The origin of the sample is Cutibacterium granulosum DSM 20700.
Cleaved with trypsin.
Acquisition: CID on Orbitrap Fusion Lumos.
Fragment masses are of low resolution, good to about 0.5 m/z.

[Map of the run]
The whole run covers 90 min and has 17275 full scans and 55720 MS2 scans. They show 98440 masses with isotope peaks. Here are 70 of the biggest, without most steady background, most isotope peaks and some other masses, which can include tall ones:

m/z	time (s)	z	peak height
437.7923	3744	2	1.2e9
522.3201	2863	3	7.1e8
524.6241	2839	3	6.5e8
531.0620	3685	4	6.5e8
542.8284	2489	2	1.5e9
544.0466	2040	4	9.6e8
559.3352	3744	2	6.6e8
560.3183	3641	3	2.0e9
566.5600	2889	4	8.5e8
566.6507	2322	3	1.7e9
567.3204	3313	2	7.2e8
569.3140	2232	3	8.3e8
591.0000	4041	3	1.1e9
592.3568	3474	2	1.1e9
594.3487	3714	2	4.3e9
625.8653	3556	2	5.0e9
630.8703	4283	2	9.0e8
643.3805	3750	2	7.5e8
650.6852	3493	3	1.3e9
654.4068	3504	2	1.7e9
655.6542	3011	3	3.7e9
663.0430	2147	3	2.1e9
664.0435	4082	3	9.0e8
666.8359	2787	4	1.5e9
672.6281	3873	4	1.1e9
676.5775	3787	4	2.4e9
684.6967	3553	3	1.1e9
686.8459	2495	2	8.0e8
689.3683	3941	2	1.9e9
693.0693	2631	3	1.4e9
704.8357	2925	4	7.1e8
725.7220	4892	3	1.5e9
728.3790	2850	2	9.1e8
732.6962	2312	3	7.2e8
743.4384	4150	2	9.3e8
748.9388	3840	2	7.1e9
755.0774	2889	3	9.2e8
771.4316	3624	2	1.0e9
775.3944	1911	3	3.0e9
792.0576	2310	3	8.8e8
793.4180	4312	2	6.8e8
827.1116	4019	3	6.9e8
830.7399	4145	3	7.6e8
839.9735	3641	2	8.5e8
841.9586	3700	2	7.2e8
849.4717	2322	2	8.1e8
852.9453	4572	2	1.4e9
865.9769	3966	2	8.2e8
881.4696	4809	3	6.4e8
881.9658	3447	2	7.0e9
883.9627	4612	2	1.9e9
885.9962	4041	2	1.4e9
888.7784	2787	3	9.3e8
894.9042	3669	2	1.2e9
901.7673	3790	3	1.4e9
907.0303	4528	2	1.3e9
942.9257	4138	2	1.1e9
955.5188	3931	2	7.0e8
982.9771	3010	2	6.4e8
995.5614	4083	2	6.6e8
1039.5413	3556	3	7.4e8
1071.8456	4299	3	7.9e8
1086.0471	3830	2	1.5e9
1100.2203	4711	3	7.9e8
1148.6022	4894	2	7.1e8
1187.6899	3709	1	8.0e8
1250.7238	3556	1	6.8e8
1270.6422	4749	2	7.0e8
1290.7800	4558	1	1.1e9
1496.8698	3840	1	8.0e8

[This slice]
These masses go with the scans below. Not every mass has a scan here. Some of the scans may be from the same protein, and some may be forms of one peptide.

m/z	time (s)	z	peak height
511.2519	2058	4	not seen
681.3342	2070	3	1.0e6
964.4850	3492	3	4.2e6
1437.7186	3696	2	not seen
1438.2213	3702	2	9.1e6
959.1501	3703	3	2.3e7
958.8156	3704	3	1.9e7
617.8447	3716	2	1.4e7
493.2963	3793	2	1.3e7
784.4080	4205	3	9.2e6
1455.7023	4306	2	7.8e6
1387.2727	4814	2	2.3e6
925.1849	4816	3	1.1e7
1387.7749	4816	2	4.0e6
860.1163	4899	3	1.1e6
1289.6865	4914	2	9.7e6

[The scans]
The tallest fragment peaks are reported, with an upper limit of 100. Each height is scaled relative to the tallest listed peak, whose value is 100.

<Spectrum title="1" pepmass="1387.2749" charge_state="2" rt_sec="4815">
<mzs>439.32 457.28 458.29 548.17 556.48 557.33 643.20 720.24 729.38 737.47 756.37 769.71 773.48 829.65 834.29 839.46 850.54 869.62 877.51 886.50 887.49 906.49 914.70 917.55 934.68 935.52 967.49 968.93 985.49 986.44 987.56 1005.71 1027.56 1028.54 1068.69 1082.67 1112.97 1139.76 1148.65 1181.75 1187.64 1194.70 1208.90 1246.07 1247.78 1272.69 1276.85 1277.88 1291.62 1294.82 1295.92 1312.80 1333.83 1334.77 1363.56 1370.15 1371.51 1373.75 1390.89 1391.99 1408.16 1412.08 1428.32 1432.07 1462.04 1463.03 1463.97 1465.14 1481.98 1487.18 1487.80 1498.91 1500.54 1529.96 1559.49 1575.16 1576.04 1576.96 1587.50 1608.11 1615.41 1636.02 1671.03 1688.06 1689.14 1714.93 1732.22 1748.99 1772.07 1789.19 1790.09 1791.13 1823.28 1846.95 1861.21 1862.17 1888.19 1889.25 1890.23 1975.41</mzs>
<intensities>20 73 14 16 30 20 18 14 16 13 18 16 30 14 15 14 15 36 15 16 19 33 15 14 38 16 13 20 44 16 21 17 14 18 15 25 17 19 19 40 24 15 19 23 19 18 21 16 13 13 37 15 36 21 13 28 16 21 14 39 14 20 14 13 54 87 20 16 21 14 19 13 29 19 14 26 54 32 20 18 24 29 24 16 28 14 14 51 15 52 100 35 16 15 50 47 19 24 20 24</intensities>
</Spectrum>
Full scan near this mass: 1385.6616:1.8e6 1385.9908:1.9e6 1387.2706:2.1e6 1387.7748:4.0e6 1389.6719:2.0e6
Peptide call: TEQIETALVTLLAGGHLLLEDVPGVGK
Confidence in the match: 0.99
Annotation: y5-H2O 439.32 | y5 457.28 | y5 iso1 458.29 | y6 556.48 | b7-NH3 756.37 | b7 773.48 | b8-NH3 869.62 | b8 886.50 | b9-H2O 967.49 | b9 985.49 | b9 iso1 986.44 | b10-H2O 1068.69 | y11 1139.76 | b11-H2O 1181.75 | y12 1276.85 | y12 iso1 1277.88 | b12-H2O 1294.82 | b12-NH3 1295.92 | b12 1312.80 | y13 1333.83 | y13 iso1 1334.77 | y14 1390.89 | y15 1462.04 | y16 1575.16 | y17-NH3 1671.03 | y17 1688.06 | y18-NH3 1772.07 | y18 1789.19 | b18 1861.21 | b18 iso1 1862.17 | y19 1888.19 | y19 iso1 1889.25

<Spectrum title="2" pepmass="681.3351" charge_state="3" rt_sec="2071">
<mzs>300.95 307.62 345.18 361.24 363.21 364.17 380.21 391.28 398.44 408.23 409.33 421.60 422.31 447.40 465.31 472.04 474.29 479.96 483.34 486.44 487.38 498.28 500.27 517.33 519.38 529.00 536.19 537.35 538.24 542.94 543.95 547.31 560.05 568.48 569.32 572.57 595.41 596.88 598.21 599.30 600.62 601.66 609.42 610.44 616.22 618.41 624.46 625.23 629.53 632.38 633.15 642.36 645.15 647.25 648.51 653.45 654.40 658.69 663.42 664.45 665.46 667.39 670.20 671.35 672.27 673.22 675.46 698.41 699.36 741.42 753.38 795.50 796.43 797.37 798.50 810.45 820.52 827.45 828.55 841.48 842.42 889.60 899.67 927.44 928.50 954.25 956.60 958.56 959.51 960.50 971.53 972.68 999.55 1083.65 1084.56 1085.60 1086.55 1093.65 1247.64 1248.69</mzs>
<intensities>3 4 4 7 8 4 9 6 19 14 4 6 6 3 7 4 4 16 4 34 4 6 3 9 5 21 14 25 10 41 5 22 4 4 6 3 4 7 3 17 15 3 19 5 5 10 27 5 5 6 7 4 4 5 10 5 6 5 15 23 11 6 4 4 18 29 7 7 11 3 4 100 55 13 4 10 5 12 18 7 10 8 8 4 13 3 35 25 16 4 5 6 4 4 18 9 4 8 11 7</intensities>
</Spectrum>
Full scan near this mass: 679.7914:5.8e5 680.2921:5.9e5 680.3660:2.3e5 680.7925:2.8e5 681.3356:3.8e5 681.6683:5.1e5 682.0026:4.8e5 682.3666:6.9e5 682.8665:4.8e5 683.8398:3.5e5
Peptide call: HGAHNPLDELYPVTHGER
Confidence in the match: 0.99
Annotation: y3 361.24 | y7 2+ 398.44 | y8 2+ 479.96 | b9 2+ 486.44 | y4 498.28 | b5-NH3 500.27 | b5 517.33 | y9 2+ 536.19 | b10 2+ 542.94 | y5 599.30 | b11 2+ 624.46 | b12 2+ 673.22 | y6 698.41 | y7 795.50 | y7 iso1 796.43 | y14 2+ 820.52 | b15 2+ 841.48 | b8 842.42 | y8 958.56 | y8 iso1 959.51 | b9 971.53 | b10 1084.56 | b10 iso1 1085.60 | b11 1247.64 | b11 iso1 1248.69

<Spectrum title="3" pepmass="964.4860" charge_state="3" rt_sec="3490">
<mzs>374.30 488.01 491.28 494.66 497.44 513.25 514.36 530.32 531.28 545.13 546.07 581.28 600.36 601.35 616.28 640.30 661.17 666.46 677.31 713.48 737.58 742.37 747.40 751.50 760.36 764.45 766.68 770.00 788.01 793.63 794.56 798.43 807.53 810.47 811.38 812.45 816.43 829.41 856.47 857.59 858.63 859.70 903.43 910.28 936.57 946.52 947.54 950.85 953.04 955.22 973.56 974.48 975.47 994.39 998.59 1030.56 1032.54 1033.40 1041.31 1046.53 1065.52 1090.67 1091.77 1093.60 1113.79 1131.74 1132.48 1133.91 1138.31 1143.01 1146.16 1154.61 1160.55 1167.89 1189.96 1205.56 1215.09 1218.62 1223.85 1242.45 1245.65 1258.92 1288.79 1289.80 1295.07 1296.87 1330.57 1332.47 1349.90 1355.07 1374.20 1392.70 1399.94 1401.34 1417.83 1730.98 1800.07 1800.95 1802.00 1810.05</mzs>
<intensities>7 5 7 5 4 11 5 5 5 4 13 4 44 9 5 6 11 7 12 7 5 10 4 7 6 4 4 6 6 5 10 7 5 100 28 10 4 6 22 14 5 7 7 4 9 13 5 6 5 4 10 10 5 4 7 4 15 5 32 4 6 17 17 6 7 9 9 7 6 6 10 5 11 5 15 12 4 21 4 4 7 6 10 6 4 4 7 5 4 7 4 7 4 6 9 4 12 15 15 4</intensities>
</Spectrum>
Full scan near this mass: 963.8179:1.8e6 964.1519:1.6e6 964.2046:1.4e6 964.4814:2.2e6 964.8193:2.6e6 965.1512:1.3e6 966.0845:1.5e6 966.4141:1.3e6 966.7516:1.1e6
Peptide call: RPFM(+15.99)VVATQNPIEMEGTYPLPEAQR with an M+1 precursor
Confidence in the match: 0.55
Alternative assignments: RPFMVVATQNPIEM(+15.99)EGTYPLPEAQR with an M+1 precursor - 0.30
The site of the modification is ambiguous.
Annotation, assuming the first: y3 374.30 | b4-H2O 530.32 | y5 600.36 | y5 iso1 601.35 | b12-H2O 2+ or b12-NH3 2+ 677.31 | y6 713.48 | y7 810.47 | y7 iso1 811.38 | y8 973.56 | b18 2+ 1041.31 | b9 1046.53 | y10 1131.74 | b20 2+ 1146.16 | b10 1160.55 | y22 2+ 1245.65 | y15 1730.98

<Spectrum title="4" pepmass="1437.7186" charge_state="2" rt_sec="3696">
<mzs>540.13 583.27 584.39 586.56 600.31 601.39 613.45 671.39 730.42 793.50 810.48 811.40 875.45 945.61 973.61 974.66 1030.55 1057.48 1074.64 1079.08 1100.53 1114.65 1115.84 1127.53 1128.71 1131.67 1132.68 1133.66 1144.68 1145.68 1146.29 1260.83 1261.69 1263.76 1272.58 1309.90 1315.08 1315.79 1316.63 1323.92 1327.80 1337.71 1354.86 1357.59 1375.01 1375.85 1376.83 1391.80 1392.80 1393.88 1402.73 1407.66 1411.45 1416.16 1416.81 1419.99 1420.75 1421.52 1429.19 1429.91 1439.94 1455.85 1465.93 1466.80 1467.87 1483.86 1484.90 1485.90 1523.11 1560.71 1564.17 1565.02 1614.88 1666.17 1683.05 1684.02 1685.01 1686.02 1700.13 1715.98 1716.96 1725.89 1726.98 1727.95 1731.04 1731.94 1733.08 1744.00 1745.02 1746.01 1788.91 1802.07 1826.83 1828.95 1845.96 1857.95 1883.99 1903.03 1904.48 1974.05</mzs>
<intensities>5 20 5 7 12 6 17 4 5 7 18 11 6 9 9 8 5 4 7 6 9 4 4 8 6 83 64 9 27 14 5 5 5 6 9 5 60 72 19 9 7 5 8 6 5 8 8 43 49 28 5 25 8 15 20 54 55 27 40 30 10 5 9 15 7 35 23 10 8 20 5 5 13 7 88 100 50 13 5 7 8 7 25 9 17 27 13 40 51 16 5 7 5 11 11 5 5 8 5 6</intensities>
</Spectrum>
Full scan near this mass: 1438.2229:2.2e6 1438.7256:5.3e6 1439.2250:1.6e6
Peptide call: RPFMVVATQNPIEMEGTYPLPEAQR
Confidence in the match: 0.90
Annotation: y5-NH3 583.27 | y5-NH3 iso1 584.39 | y5 600.31 | y5 iso1 601.39 | b5-H2O 613.45 | b6 730.42 | y7-NH3 793.50 | y7 810.48 | y7 iso1 811.40 | y8 973.61 | y8 iso1 974.66 | b9 1030.55 | y9 1074.64 | y10-NH3 1114.65 | b10-NH3 1127.53 | b10-NH3 iso1 1128.71 | y10 1131.67 | y10 iso1 1132.68 | b10 1144.68 | b10 iso1 1145.68 | y11 1260.83 | b12-NH3 1337.71 | b12 1354.86 | y12 1391.80 | precursor-H2O 2+ 1429.19 | a13 1455.85 | b13-H2O 1465.93 | b13-NH3 1466.80 | b13-NH3 iso1 1467.87 | b13 1483.86 | b13 iso1 1484.90 | b14 1614.88 | a15 1715.98 | b15-H2O 1725.89 | b15-NH3 1726.98 | b15-NH3 iso1 1727.95 | y15 1731.04 | b15 1744.00 | b15 iso1 1745.02 | b17-H2O 1883.99

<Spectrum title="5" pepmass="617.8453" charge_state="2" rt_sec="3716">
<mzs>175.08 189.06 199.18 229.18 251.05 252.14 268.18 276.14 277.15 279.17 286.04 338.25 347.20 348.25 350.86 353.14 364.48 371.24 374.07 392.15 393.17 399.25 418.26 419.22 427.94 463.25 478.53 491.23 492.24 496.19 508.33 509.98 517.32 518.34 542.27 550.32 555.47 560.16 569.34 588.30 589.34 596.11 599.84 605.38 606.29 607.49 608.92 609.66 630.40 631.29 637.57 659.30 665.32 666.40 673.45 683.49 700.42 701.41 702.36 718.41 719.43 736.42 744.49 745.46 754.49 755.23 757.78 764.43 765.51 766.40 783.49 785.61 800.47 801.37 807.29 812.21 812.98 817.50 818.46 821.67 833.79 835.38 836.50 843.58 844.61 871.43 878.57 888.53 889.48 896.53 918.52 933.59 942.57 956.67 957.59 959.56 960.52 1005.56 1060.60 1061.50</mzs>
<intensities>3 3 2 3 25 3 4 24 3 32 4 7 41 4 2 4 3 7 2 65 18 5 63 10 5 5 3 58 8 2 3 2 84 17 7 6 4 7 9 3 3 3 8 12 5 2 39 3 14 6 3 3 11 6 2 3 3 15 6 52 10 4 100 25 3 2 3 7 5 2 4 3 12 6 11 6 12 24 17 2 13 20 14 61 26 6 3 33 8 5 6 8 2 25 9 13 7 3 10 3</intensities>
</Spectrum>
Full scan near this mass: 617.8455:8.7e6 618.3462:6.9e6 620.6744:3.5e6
Peptide call: DYLVNIVAATR
Confidence in the match: 0.99
Annotation: y1 175.08 | a2 251.05 | y2 276.14 | b2 279.17 | y3 347.20 | b3 392.15 | b3 iso1 393.17 | y4 418.26 | y4 iso1 419.22 | a4 463.25 | b4 491.23 | b4 iso1 492.24 | y5 517.32 | y5 iso1 518.34 | b5-NH3 588.30 | b5 605.38 | b5 iso1 606.29 | precursor-H2O 2+ 608.92 | y6 630.40 | y6 iso1 631.29 | b6-H2O 700.42 | b6-NH3 701.41 | b6-NH3 iso1 702.36 | b6 718.41 | b6 iso1 719.43 | y7 744.49 | y7 iso1 745.46 | b7-NH3 800.47 | b7-NH3 iso1 801.37 | b7 817.50 | y8 843.58 | y8 iso1 844.61 | b8-NH3 871.43 | b8 888.53 | b8 iso1 889.48 | b9-NH3 942.57 | y9 956.67 | y9 iso1 957.59 | b9 959.56 | b9 iso1 960.52 | b10 1060.60 | b10 iso1 1061.50

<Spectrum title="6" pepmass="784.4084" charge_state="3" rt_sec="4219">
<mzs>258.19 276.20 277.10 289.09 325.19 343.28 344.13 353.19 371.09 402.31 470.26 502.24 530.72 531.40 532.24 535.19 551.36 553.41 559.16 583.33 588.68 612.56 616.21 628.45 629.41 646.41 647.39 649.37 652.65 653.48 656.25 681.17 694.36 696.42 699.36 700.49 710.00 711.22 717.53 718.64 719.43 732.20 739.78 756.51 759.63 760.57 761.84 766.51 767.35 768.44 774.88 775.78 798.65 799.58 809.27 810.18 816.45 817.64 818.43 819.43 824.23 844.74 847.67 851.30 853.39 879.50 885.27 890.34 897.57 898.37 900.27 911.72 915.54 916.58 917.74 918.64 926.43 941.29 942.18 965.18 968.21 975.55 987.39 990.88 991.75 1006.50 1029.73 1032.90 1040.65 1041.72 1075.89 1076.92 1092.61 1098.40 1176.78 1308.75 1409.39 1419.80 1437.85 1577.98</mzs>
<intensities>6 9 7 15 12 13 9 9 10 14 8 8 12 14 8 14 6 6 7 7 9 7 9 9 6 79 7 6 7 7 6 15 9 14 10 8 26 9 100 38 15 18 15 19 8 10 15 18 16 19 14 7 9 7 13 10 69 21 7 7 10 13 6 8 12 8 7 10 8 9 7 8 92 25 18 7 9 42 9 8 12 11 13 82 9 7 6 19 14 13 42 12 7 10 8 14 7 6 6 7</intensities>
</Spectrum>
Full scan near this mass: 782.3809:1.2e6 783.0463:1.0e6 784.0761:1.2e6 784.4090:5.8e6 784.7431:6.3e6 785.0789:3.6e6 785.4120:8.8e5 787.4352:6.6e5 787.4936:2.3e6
Peptide call: EFEFKPGGIFANVVVADEINR
Confidence in the match: 0.99
Annotation: y2 289.09 | y3 402.31 | y4 531.40 | b4-H2O 535.19 | b4 553.41 | b11 2+ 612.56 | y5 646.41 | y5 iso1 647.39 | y6-H2O 699.36 | b13-H2O 2+ 710.00 | y6 717.53 | y6 iso1 718.64 | b14 2+ 768.44 | y7 816.45 | y7 iso1 817.64 | b16-H2O 2+ 844.74 | b16 2+ 853.39 | y8-H2O 897.57 | y17 2+ 900.27 | y8 915.54 | y8 iso1 916.58 | b18 2+ 975.55 | b13-NH3 1419.80

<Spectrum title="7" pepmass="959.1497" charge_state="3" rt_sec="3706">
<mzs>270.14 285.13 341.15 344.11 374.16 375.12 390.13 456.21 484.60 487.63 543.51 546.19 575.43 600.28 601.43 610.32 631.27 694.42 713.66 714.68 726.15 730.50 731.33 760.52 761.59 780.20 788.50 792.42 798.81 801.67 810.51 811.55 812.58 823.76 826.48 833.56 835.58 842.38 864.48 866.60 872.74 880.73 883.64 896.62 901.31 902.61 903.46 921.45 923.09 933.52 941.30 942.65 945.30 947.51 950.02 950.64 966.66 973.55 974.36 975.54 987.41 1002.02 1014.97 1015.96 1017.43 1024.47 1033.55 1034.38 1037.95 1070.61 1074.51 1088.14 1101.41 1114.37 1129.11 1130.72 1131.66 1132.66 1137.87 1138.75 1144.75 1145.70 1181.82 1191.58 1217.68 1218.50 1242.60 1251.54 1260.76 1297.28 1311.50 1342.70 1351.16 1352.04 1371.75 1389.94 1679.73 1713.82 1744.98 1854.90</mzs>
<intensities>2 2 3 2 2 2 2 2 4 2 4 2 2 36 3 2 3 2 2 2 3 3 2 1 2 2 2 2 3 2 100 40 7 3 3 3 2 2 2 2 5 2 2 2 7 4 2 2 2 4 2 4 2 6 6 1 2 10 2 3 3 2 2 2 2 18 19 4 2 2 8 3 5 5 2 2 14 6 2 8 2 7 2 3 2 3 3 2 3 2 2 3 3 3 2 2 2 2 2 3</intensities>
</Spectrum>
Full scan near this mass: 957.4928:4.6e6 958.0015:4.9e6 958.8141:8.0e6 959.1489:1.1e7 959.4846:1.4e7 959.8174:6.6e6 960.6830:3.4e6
Against scan 4, the neutral mass is about 1.00 Da heavier. Shared peaks include that scan's b6, y5, y7, y8, y9, y10 and y11.
Peptide call: RPFMVVATQN(+0.98)PIEMEGTYPLPEAQR
Confidence in the match: 0.55
Alternative assignments: RPFMVVATQ(+0.98)NPIEMEGTYPLPEAQR - 0.40
The site of the modification is ambiguous.
Annotation, assuming the first: y3 374.16 | y5 600.28 | y5 iso1 601.43 | b6 730.50 | b6 iso1 731.33 | y7 810.51 | y7 iso1 811.55 | b8 902.61 | b8 iso1 903.46 | y8 973.55 | y8 iso1 974.36 | b18-H2O 2+ 1024.47 | b18 2+ 1033.55 | y9 1074.51 | y10 1131.66 | y10 iso1 1132.66 | b20 2+ 1138.75 | b10 1145.70 | y11 1260.76

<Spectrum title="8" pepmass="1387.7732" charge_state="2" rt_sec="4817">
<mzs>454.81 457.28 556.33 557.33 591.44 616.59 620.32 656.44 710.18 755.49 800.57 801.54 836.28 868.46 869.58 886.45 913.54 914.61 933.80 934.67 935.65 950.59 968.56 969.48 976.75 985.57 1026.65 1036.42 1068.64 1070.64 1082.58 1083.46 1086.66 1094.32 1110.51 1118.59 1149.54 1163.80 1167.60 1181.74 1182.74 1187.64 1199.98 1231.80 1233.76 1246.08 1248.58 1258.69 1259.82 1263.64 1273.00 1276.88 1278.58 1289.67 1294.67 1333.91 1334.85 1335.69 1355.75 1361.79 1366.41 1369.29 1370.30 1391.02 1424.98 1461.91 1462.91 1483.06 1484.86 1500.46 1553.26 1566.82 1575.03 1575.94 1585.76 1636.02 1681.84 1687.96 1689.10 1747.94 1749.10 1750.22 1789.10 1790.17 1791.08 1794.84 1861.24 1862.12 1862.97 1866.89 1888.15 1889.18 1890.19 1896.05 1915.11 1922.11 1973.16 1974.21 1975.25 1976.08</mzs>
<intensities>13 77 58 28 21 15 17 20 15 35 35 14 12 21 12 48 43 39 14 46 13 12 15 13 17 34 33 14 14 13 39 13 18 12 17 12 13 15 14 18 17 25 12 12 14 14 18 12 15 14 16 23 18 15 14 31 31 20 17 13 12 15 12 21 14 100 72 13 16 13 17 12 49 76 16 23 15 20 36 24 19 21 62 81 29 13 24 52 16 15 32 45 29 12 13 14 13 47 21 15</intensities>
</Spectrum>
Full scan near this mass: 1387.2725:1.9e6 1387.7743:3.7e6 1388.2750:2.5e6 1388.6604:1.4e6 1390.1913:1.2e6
Peptide call: TEQIETALVTLLAGGHLLLEDVPGVGK with an M+1 precursor
Confidence in the match: 0.99
Annotation: y5 457.28 | y6 556.33 | y6 iso1 557.33 | b7-H2O 755.49 | y8 800.57 | y8 iso1 801.54 | b8-H2O 868.46 | b8 886.45 | y9 913.54 | b9-NH3 968.56 | b9 985.57 | y10 1026.65 | b10-H2O 1068.64 | b10 1086.66 | b11-H2O 1181.74 | y12 1276.88 | y13 1333.91 | y13 iso1 1334.85 | y15 1461.91 | y15 iso1 1462.91 | y16 1575.03 | y17 1687.96 | b17 1747.94 | b17 iso1 1749.10 | y18 1789.10 | y18 iso1 1790.17 | b18 1861.24 | y19 1888.15 | y19 iso1 1889.18 | b19 1974.21 | b19 iso1 1975.25

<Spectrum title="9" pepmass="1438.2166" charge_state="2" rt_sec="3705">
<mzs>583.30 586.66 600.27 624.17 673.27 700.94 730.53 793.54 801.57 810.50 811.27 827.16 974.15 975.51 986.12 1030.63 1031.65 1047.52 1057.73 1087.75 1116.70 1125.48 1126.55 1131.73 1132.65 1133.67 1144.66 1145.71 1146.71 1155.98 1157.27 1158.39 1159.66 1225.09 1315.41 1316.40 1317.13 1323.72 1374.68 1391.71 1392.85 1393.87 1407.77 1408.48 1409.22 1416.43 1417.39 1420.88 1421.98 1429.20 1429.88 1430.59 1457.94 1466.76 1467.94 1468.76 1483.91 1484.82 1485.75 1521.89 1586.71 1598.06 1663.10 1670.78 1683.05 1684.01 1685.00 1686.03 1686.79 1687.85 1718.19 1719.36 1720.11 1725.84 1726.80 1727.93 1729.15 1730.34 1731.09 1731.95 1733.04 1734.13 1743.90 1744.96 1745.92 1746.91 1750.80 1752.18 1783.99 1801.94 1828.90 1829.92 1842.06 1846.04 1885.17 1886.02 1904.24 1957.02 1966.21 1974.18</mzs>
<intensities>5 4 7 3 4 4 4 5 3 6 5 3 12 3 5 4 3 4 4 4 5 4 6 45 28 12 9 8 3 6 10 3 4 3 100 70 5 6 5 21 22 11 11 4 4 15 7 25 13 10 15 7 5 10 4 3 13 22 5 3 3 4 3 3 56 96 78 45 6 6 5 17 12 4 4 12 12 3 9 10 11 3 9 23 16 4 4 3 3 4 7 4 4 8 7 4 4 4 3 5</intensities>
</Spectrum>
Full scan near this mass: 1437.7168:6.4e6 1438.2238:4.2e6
Peptide call: unidentified

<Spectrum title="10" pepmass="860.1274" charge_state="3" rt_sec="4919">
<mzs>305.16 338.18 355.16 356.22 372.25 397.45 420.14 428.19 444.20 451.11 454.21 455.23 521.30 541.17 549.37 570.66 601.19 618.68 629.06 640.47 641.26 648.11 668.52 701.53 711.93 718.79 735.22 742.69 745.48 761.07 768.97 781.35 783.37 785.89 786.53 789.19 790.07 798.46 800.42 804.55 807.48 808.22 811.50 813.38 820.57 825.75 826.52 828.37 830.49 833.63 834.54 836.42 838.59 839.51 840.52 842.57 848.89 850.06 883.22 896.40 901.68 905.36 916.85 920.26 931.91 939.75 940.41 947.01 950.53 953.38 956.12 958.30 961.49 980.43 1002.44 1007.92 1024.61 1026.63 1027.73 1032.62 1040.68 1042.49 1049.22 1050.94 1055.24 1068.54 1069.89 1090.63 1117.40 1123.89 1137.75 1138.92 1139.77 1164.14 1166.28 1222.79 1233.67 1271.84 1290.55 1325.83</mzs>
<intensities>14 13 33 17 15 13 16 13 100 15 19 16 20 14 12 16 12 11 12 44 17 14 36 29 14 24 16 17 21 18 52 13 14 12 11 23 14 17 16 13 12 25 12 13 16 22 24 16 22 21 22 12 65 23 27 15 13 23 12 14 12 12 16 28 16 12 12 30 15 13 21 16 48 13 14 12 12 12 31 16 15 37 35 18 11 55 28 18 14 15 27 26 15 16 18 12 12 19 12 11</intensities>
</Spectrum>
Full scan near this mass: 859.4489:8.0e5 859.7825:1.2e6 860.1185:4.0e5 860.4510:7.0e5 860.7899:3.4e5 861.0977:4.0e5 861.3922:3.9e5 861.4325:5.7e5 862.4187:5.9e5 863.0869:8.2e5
Peptide call: AQLDGISPVDIVSQILTSTPVPEQA
Confidence in the match: 0.60
Annotation: b4 428.19 | y4 444.20 | y6 640.47 | b15 2+ 768.97 | b16 2+ 825.75 | y8 828.37 | y10 1042.49 | b21 2+ 1068.54

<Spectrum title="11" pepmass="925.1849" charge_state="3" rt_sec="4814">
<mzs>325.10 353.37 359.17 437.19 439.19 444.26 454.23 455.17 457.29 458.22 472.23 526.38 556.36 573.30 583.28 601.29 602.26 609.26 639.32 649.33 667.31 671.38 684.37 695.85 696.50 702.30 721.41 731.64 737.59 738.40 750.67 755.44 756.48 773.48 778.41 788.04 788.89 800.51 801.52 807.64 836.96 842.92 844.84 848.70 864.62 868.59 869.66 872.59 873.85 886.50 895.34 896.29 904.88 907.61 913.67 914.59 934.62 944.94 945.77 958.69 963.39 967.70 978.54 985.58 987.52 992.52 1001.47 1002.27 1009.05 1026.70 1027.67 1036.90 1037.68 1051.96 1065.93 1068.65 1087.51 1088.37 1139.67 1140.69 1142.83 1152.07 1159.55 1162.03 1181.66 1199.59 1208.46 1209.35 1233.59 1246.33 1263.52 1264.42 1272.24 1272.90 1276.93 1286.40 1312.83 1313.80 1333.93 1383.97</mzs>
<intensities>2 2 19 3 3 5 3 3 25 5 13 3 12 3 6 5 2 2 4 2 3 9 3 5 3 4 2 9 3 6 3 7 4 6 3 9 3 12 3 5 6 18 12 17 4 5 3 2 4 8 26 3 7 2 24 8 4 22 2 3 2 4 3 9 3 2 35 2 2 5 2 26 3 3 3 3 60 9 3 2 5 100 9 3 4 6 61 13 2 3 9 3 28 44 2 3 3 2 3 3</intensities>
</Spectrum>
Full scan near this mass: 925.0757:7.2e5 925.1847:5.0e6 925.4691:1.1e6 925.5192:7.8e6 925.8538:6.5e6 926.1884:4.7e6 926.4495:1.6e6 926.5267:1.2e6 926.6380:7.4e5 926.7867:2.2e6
Same neutral mass as scan 1, at another charge and at about the same time. The peaks in common include that scan's b7, b8, b9, b12, y5, y6 and y11.
Peptide call: TEQIETALVTLLAGGHLLLEDVPGVGK
Confidence in the match: 0.99
Annotation: b3 359.17 | b4-H2O 454.23 | y5 457.29 | y5 iso1 458.22 | b4 472.23 | y6 556.36 | b5-H2O 583.28 | b5 601.29 | b5 iso1 602.26 | y7 671.38 | b6-H2O 684.37 | y14 2+ 695.85 | b6 702.30 | y15 2+ 731.64 | b7 773.48 | y16 2+ 788.04 | y8 800.51 | y8 iso1 801.52 | y17 2+ 844.84 | y25 3+ 848.70 | b8 886.50 | y18 2+ 895.34 | y9 913.67 | y9 iso1 914.59 | y19 2+ 944.94 | b9 985.58 | y20 2+ 1001.47 | y21 2+ 1036.90 | y22 2+ 1087.51 | y11 1139.67 | y11 iso1 1140.69 | y23 2+ 1152.07 | b22 2+ 1159.55 | b11-H2O 1181.66 | y24 2+ 1208.46 | y25 2+ 1272.24 | b12 1312.83 | b12 iso1 1313.80

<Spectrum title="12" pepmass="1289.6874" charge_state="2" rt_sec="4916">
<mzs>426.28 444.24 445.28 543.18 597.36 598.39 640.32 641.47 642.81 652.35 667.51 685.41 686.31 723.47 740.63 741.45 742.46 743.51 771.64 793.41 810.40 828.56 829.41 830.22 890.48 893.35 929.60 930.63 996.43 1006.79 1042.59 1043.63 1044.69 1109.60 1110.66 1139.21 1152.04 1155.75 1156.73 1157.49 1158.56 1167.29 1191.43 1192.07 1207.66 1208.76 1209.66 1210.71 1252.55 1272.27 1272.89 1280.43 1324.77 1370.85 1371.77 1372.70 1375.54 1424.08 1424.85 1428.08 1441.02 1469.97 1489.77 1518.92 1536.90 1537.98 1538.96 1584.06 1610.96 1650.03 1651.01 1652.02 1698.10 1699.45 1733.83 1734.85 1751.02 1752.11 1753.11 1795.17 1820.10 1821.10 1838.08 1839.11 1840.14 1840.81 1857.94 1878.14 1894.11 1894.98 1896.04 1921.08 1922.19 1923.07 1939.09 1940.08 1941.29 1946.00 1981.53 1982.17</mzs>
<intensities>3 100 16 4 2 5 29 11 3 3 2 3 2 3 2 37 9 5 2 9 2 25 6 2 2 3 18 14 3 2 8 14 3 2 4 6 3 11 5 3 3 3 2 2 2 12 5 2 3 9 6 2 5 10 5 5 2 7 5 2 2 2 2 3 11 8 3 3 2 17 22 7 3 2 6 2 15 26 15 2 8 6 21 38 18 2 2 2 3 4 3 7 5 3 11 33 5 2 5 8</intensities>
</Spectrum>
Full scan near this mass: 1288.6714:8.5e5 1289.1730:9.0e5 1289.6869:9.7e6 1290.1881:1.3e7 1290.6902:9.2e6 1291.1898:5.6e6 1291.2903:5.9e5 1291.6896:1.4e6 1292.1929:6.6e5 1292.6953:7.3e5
Peptide call: AQLDGISPVDIVSQILTSTPVPEQA
Confidence in the match: 0.99
Annotation: y4-H2O 426.28 | y4 444.24 | y4 iso1 445.28 | b6 598.39 | y6 640.32 | y6 iso1 641.47 | b7-H2O 667.51 | b7 685.41 | y7-H2O 723.47 | y7 741.45 | y7 iso1 742.46 | y8 828.56 | y8 iso1 829.41 | y9 929.60 | y10 1042.59 | b11 1109.60 | y11 1155.75 | y11 iso1 1156.73 | b12 1208.76 | b12 iso1 1209.66 | y13 1370.85 | y13 iso1 1371.77 | y14 1469.97 | b15-H2O 1518.92 | b15 1536.90 | b15 iso1 1537.98 | b16 1650.03 | y16 1698.10 | b17 1751.02 | b18-H2O 1820.10 | b18 1838.08 | y18 1894.11 | y18 iso1 1894.98 | b19-H2O 1921.08 | b19 1939.09

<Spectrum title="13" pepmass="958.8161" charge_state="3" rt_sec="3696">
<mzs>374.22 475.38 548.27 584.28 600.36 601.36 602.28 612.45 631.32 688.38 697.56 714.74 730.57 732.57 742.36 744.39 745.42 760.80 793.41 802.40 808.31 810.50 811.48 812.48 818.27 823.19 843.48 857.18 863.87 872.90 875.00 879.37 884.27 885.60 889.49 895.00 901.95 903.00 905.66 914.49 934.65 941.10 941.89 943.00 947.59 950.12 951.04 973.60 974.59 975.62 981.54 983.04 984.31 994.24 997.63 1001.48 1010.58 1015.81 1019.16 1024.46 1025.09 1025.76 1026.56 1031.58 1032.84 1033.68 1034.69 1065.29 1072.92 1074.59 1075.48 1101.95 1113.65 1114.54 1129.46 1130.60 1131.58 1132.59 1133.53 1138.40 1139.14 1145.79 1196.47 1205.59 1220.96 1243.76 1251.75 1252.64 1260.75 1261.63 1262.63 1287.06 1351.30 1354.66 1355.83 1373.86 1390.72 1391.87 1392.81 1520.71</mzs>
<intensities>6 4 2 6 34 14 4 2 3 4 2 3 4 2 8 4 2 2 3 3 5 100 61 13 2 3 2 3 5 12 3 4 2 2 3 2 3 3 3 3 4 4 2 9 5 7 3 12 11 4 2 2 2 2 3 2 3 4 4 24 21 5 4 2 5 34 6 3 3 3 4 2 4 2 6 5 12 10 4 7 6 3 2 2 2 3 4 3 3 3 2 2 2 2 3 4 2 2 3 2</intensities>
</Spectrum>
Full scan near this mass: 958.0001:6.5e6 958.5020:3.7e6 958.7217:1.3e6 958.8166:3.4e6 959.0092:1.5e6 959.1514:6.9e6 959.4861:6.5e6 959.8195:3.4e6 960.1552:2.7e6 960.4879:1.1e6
The same neutral mass as scan 4, in a different charge state and at about the same time. Shared peaks include that scan's b6, y5, y7, y8, y9, y10 and y11.
Peptide call: RPFMVVATQNPIEMEGTYPLPEAQR
Confidence in the match: 0.99
Annotation: y3 374.22 | y5 600.36 | y5 iso1 601.36 | b6 730.57 | y7 810.50 | y7 iso1 811.48 | b15 2+ 872.90 | y8 973.60 | b18-H2O 2+ or b18-NH3 2+ 1024.46 | y9 1074.59 | y10 1131.58 | y10 iso1 1132.59 | y11 1260.75 | y13 1520.71

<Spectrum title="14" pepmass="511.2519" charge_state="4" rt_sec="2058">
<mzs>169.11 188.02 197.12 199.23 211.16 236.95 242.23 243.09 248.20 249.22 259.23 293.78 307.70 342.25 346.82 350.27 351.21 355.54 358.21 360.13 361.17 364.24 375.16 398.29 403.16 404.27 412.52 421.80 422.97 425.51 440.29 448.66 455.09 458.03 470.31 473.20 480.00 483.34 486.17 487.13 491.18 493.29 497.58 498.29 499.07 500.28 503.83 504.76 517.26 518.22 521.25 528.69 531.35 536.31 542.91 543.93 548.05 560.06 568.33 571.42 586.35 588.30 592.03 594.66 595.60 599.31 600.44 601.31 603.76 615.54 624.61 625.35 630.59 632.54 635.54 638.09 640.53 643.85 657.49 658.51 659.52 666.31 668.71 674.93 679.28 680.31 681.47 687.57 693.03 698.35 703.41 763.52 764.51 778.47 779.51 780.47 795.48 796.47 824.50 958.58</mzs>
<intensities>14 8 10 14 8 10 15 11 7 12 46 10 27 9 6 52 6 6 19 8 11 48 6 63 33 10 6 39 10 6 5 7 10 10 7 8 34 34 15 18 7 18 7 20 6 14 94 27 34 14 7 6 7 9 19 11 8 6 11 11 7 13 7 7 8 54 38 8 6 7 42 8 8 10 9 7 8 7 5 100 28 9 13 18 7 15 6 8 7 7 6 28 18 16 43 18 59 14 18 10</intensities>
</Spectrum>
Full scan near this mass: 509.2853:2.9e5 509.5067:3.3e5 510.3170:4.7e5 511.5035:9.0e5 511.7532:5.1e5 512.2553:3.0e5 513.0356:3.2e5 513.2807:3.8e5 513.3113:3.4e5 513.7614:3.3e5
Same neutral mass as scan 2, at another charge and at about the same time. Recurring here: scan 2's y4, y5, y6, y7, y7 2+, y8, y8 2+ and y9 2+.
Peptide call: HGAHNPLDELYPVTHGER
Confidence in the match: 0.99
Annotation: b3-H2O 248.20 | b5 2+ 259.23 | b6 2+ 307.70 | y9 3+ 358.21 | y3 361.17 | b7 2+ 364.24 | y7 2+ 398.29 | b4 403.16 | b4 iso1 404.27 | b8 2+ 421.80 | y8 2+ 480.00 | b9 2+ 486.17 | y4 498.29 | b5 517.26 | b5 iso1 518.22 | y9 2+ 536.31 | b10 2+ 542.91 | y5 599.31 | b11 2+ 624.61 | y11 2+ 658.51 | y6 698.35 | y13 2+ 763.52 | y7 795.48 | y7 iso1 796.47 | y8 958.58

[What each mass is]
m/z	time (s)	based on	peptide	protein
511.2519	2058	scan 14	HGAHNPLDELYPVTHGER	ATPase (A0A9X5LW99)
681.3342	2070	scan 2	HGAHNPLDELYPVTHGER	ATPase (A0A9X5LW99)
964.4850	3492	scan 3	RPFM(+15.99)VVATQNPIEMEGTYPLPEAQR with an M+1 precursor (site uncertain)	ATPase (A0A9X5LW99)
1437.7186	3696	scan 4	RPFMVVATQNPIEMEGTYPLPEAQR	ATPase (A0A9X5LW99)
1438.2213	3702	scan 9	unknown	-
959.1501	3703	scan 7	RPFMVVATQN(+0.98)PIEMEGTYPLPEAQR (site uncertain)	ATPase (A0A9X5LW99)
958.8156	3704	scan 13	RPFMVVATQNPIEMEGTYPLPEAQR	ATPase (A0A9X5LW99)
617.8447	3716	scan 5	DYLVNIVAATR	ATPase (A0A9X5LW99)
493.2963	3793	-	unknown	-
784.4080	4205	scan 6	EFEFKPGGIFANVVVADEINR	ATPase (A0A9X5LW99)
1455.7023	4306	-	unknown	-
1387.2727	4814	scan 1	TEQIETALVTLLAGGHLLLEDVPGVGK	ATPase (A0A9X5LW99)
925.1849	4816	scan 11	TEQIETALVTLLAGGHLLLEDVPGVGK	ATPase (A0A9X5LW99)
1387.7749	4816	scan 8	TEQIETALVTLLAGGHLLLEDVPGVGK with an M+1 precursor	ATPase (A0A9X5LW99)
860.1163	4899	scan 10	AQLDGISPVDIVSQILTSTPVPEQA (uncertain)	ATPase (A0A9X5LW99), if the peptide is right
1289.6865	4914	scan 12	AQLDGISPVDIVSQILTSTPVPEQA	ATPase (A0A9X5LW99)

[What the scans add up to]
- Scans 1, 2, 3, 4, 5, 6, 7, 8, 11, 12, 13 and 14: 6 peptides of ATPase (L860_01890, A0A9X5LW99). These scans cover residues 16-42, 83-103, 132-156, 180-197, 216-226 and 282-306 of its 306 residues. Scan 10 may belong here too.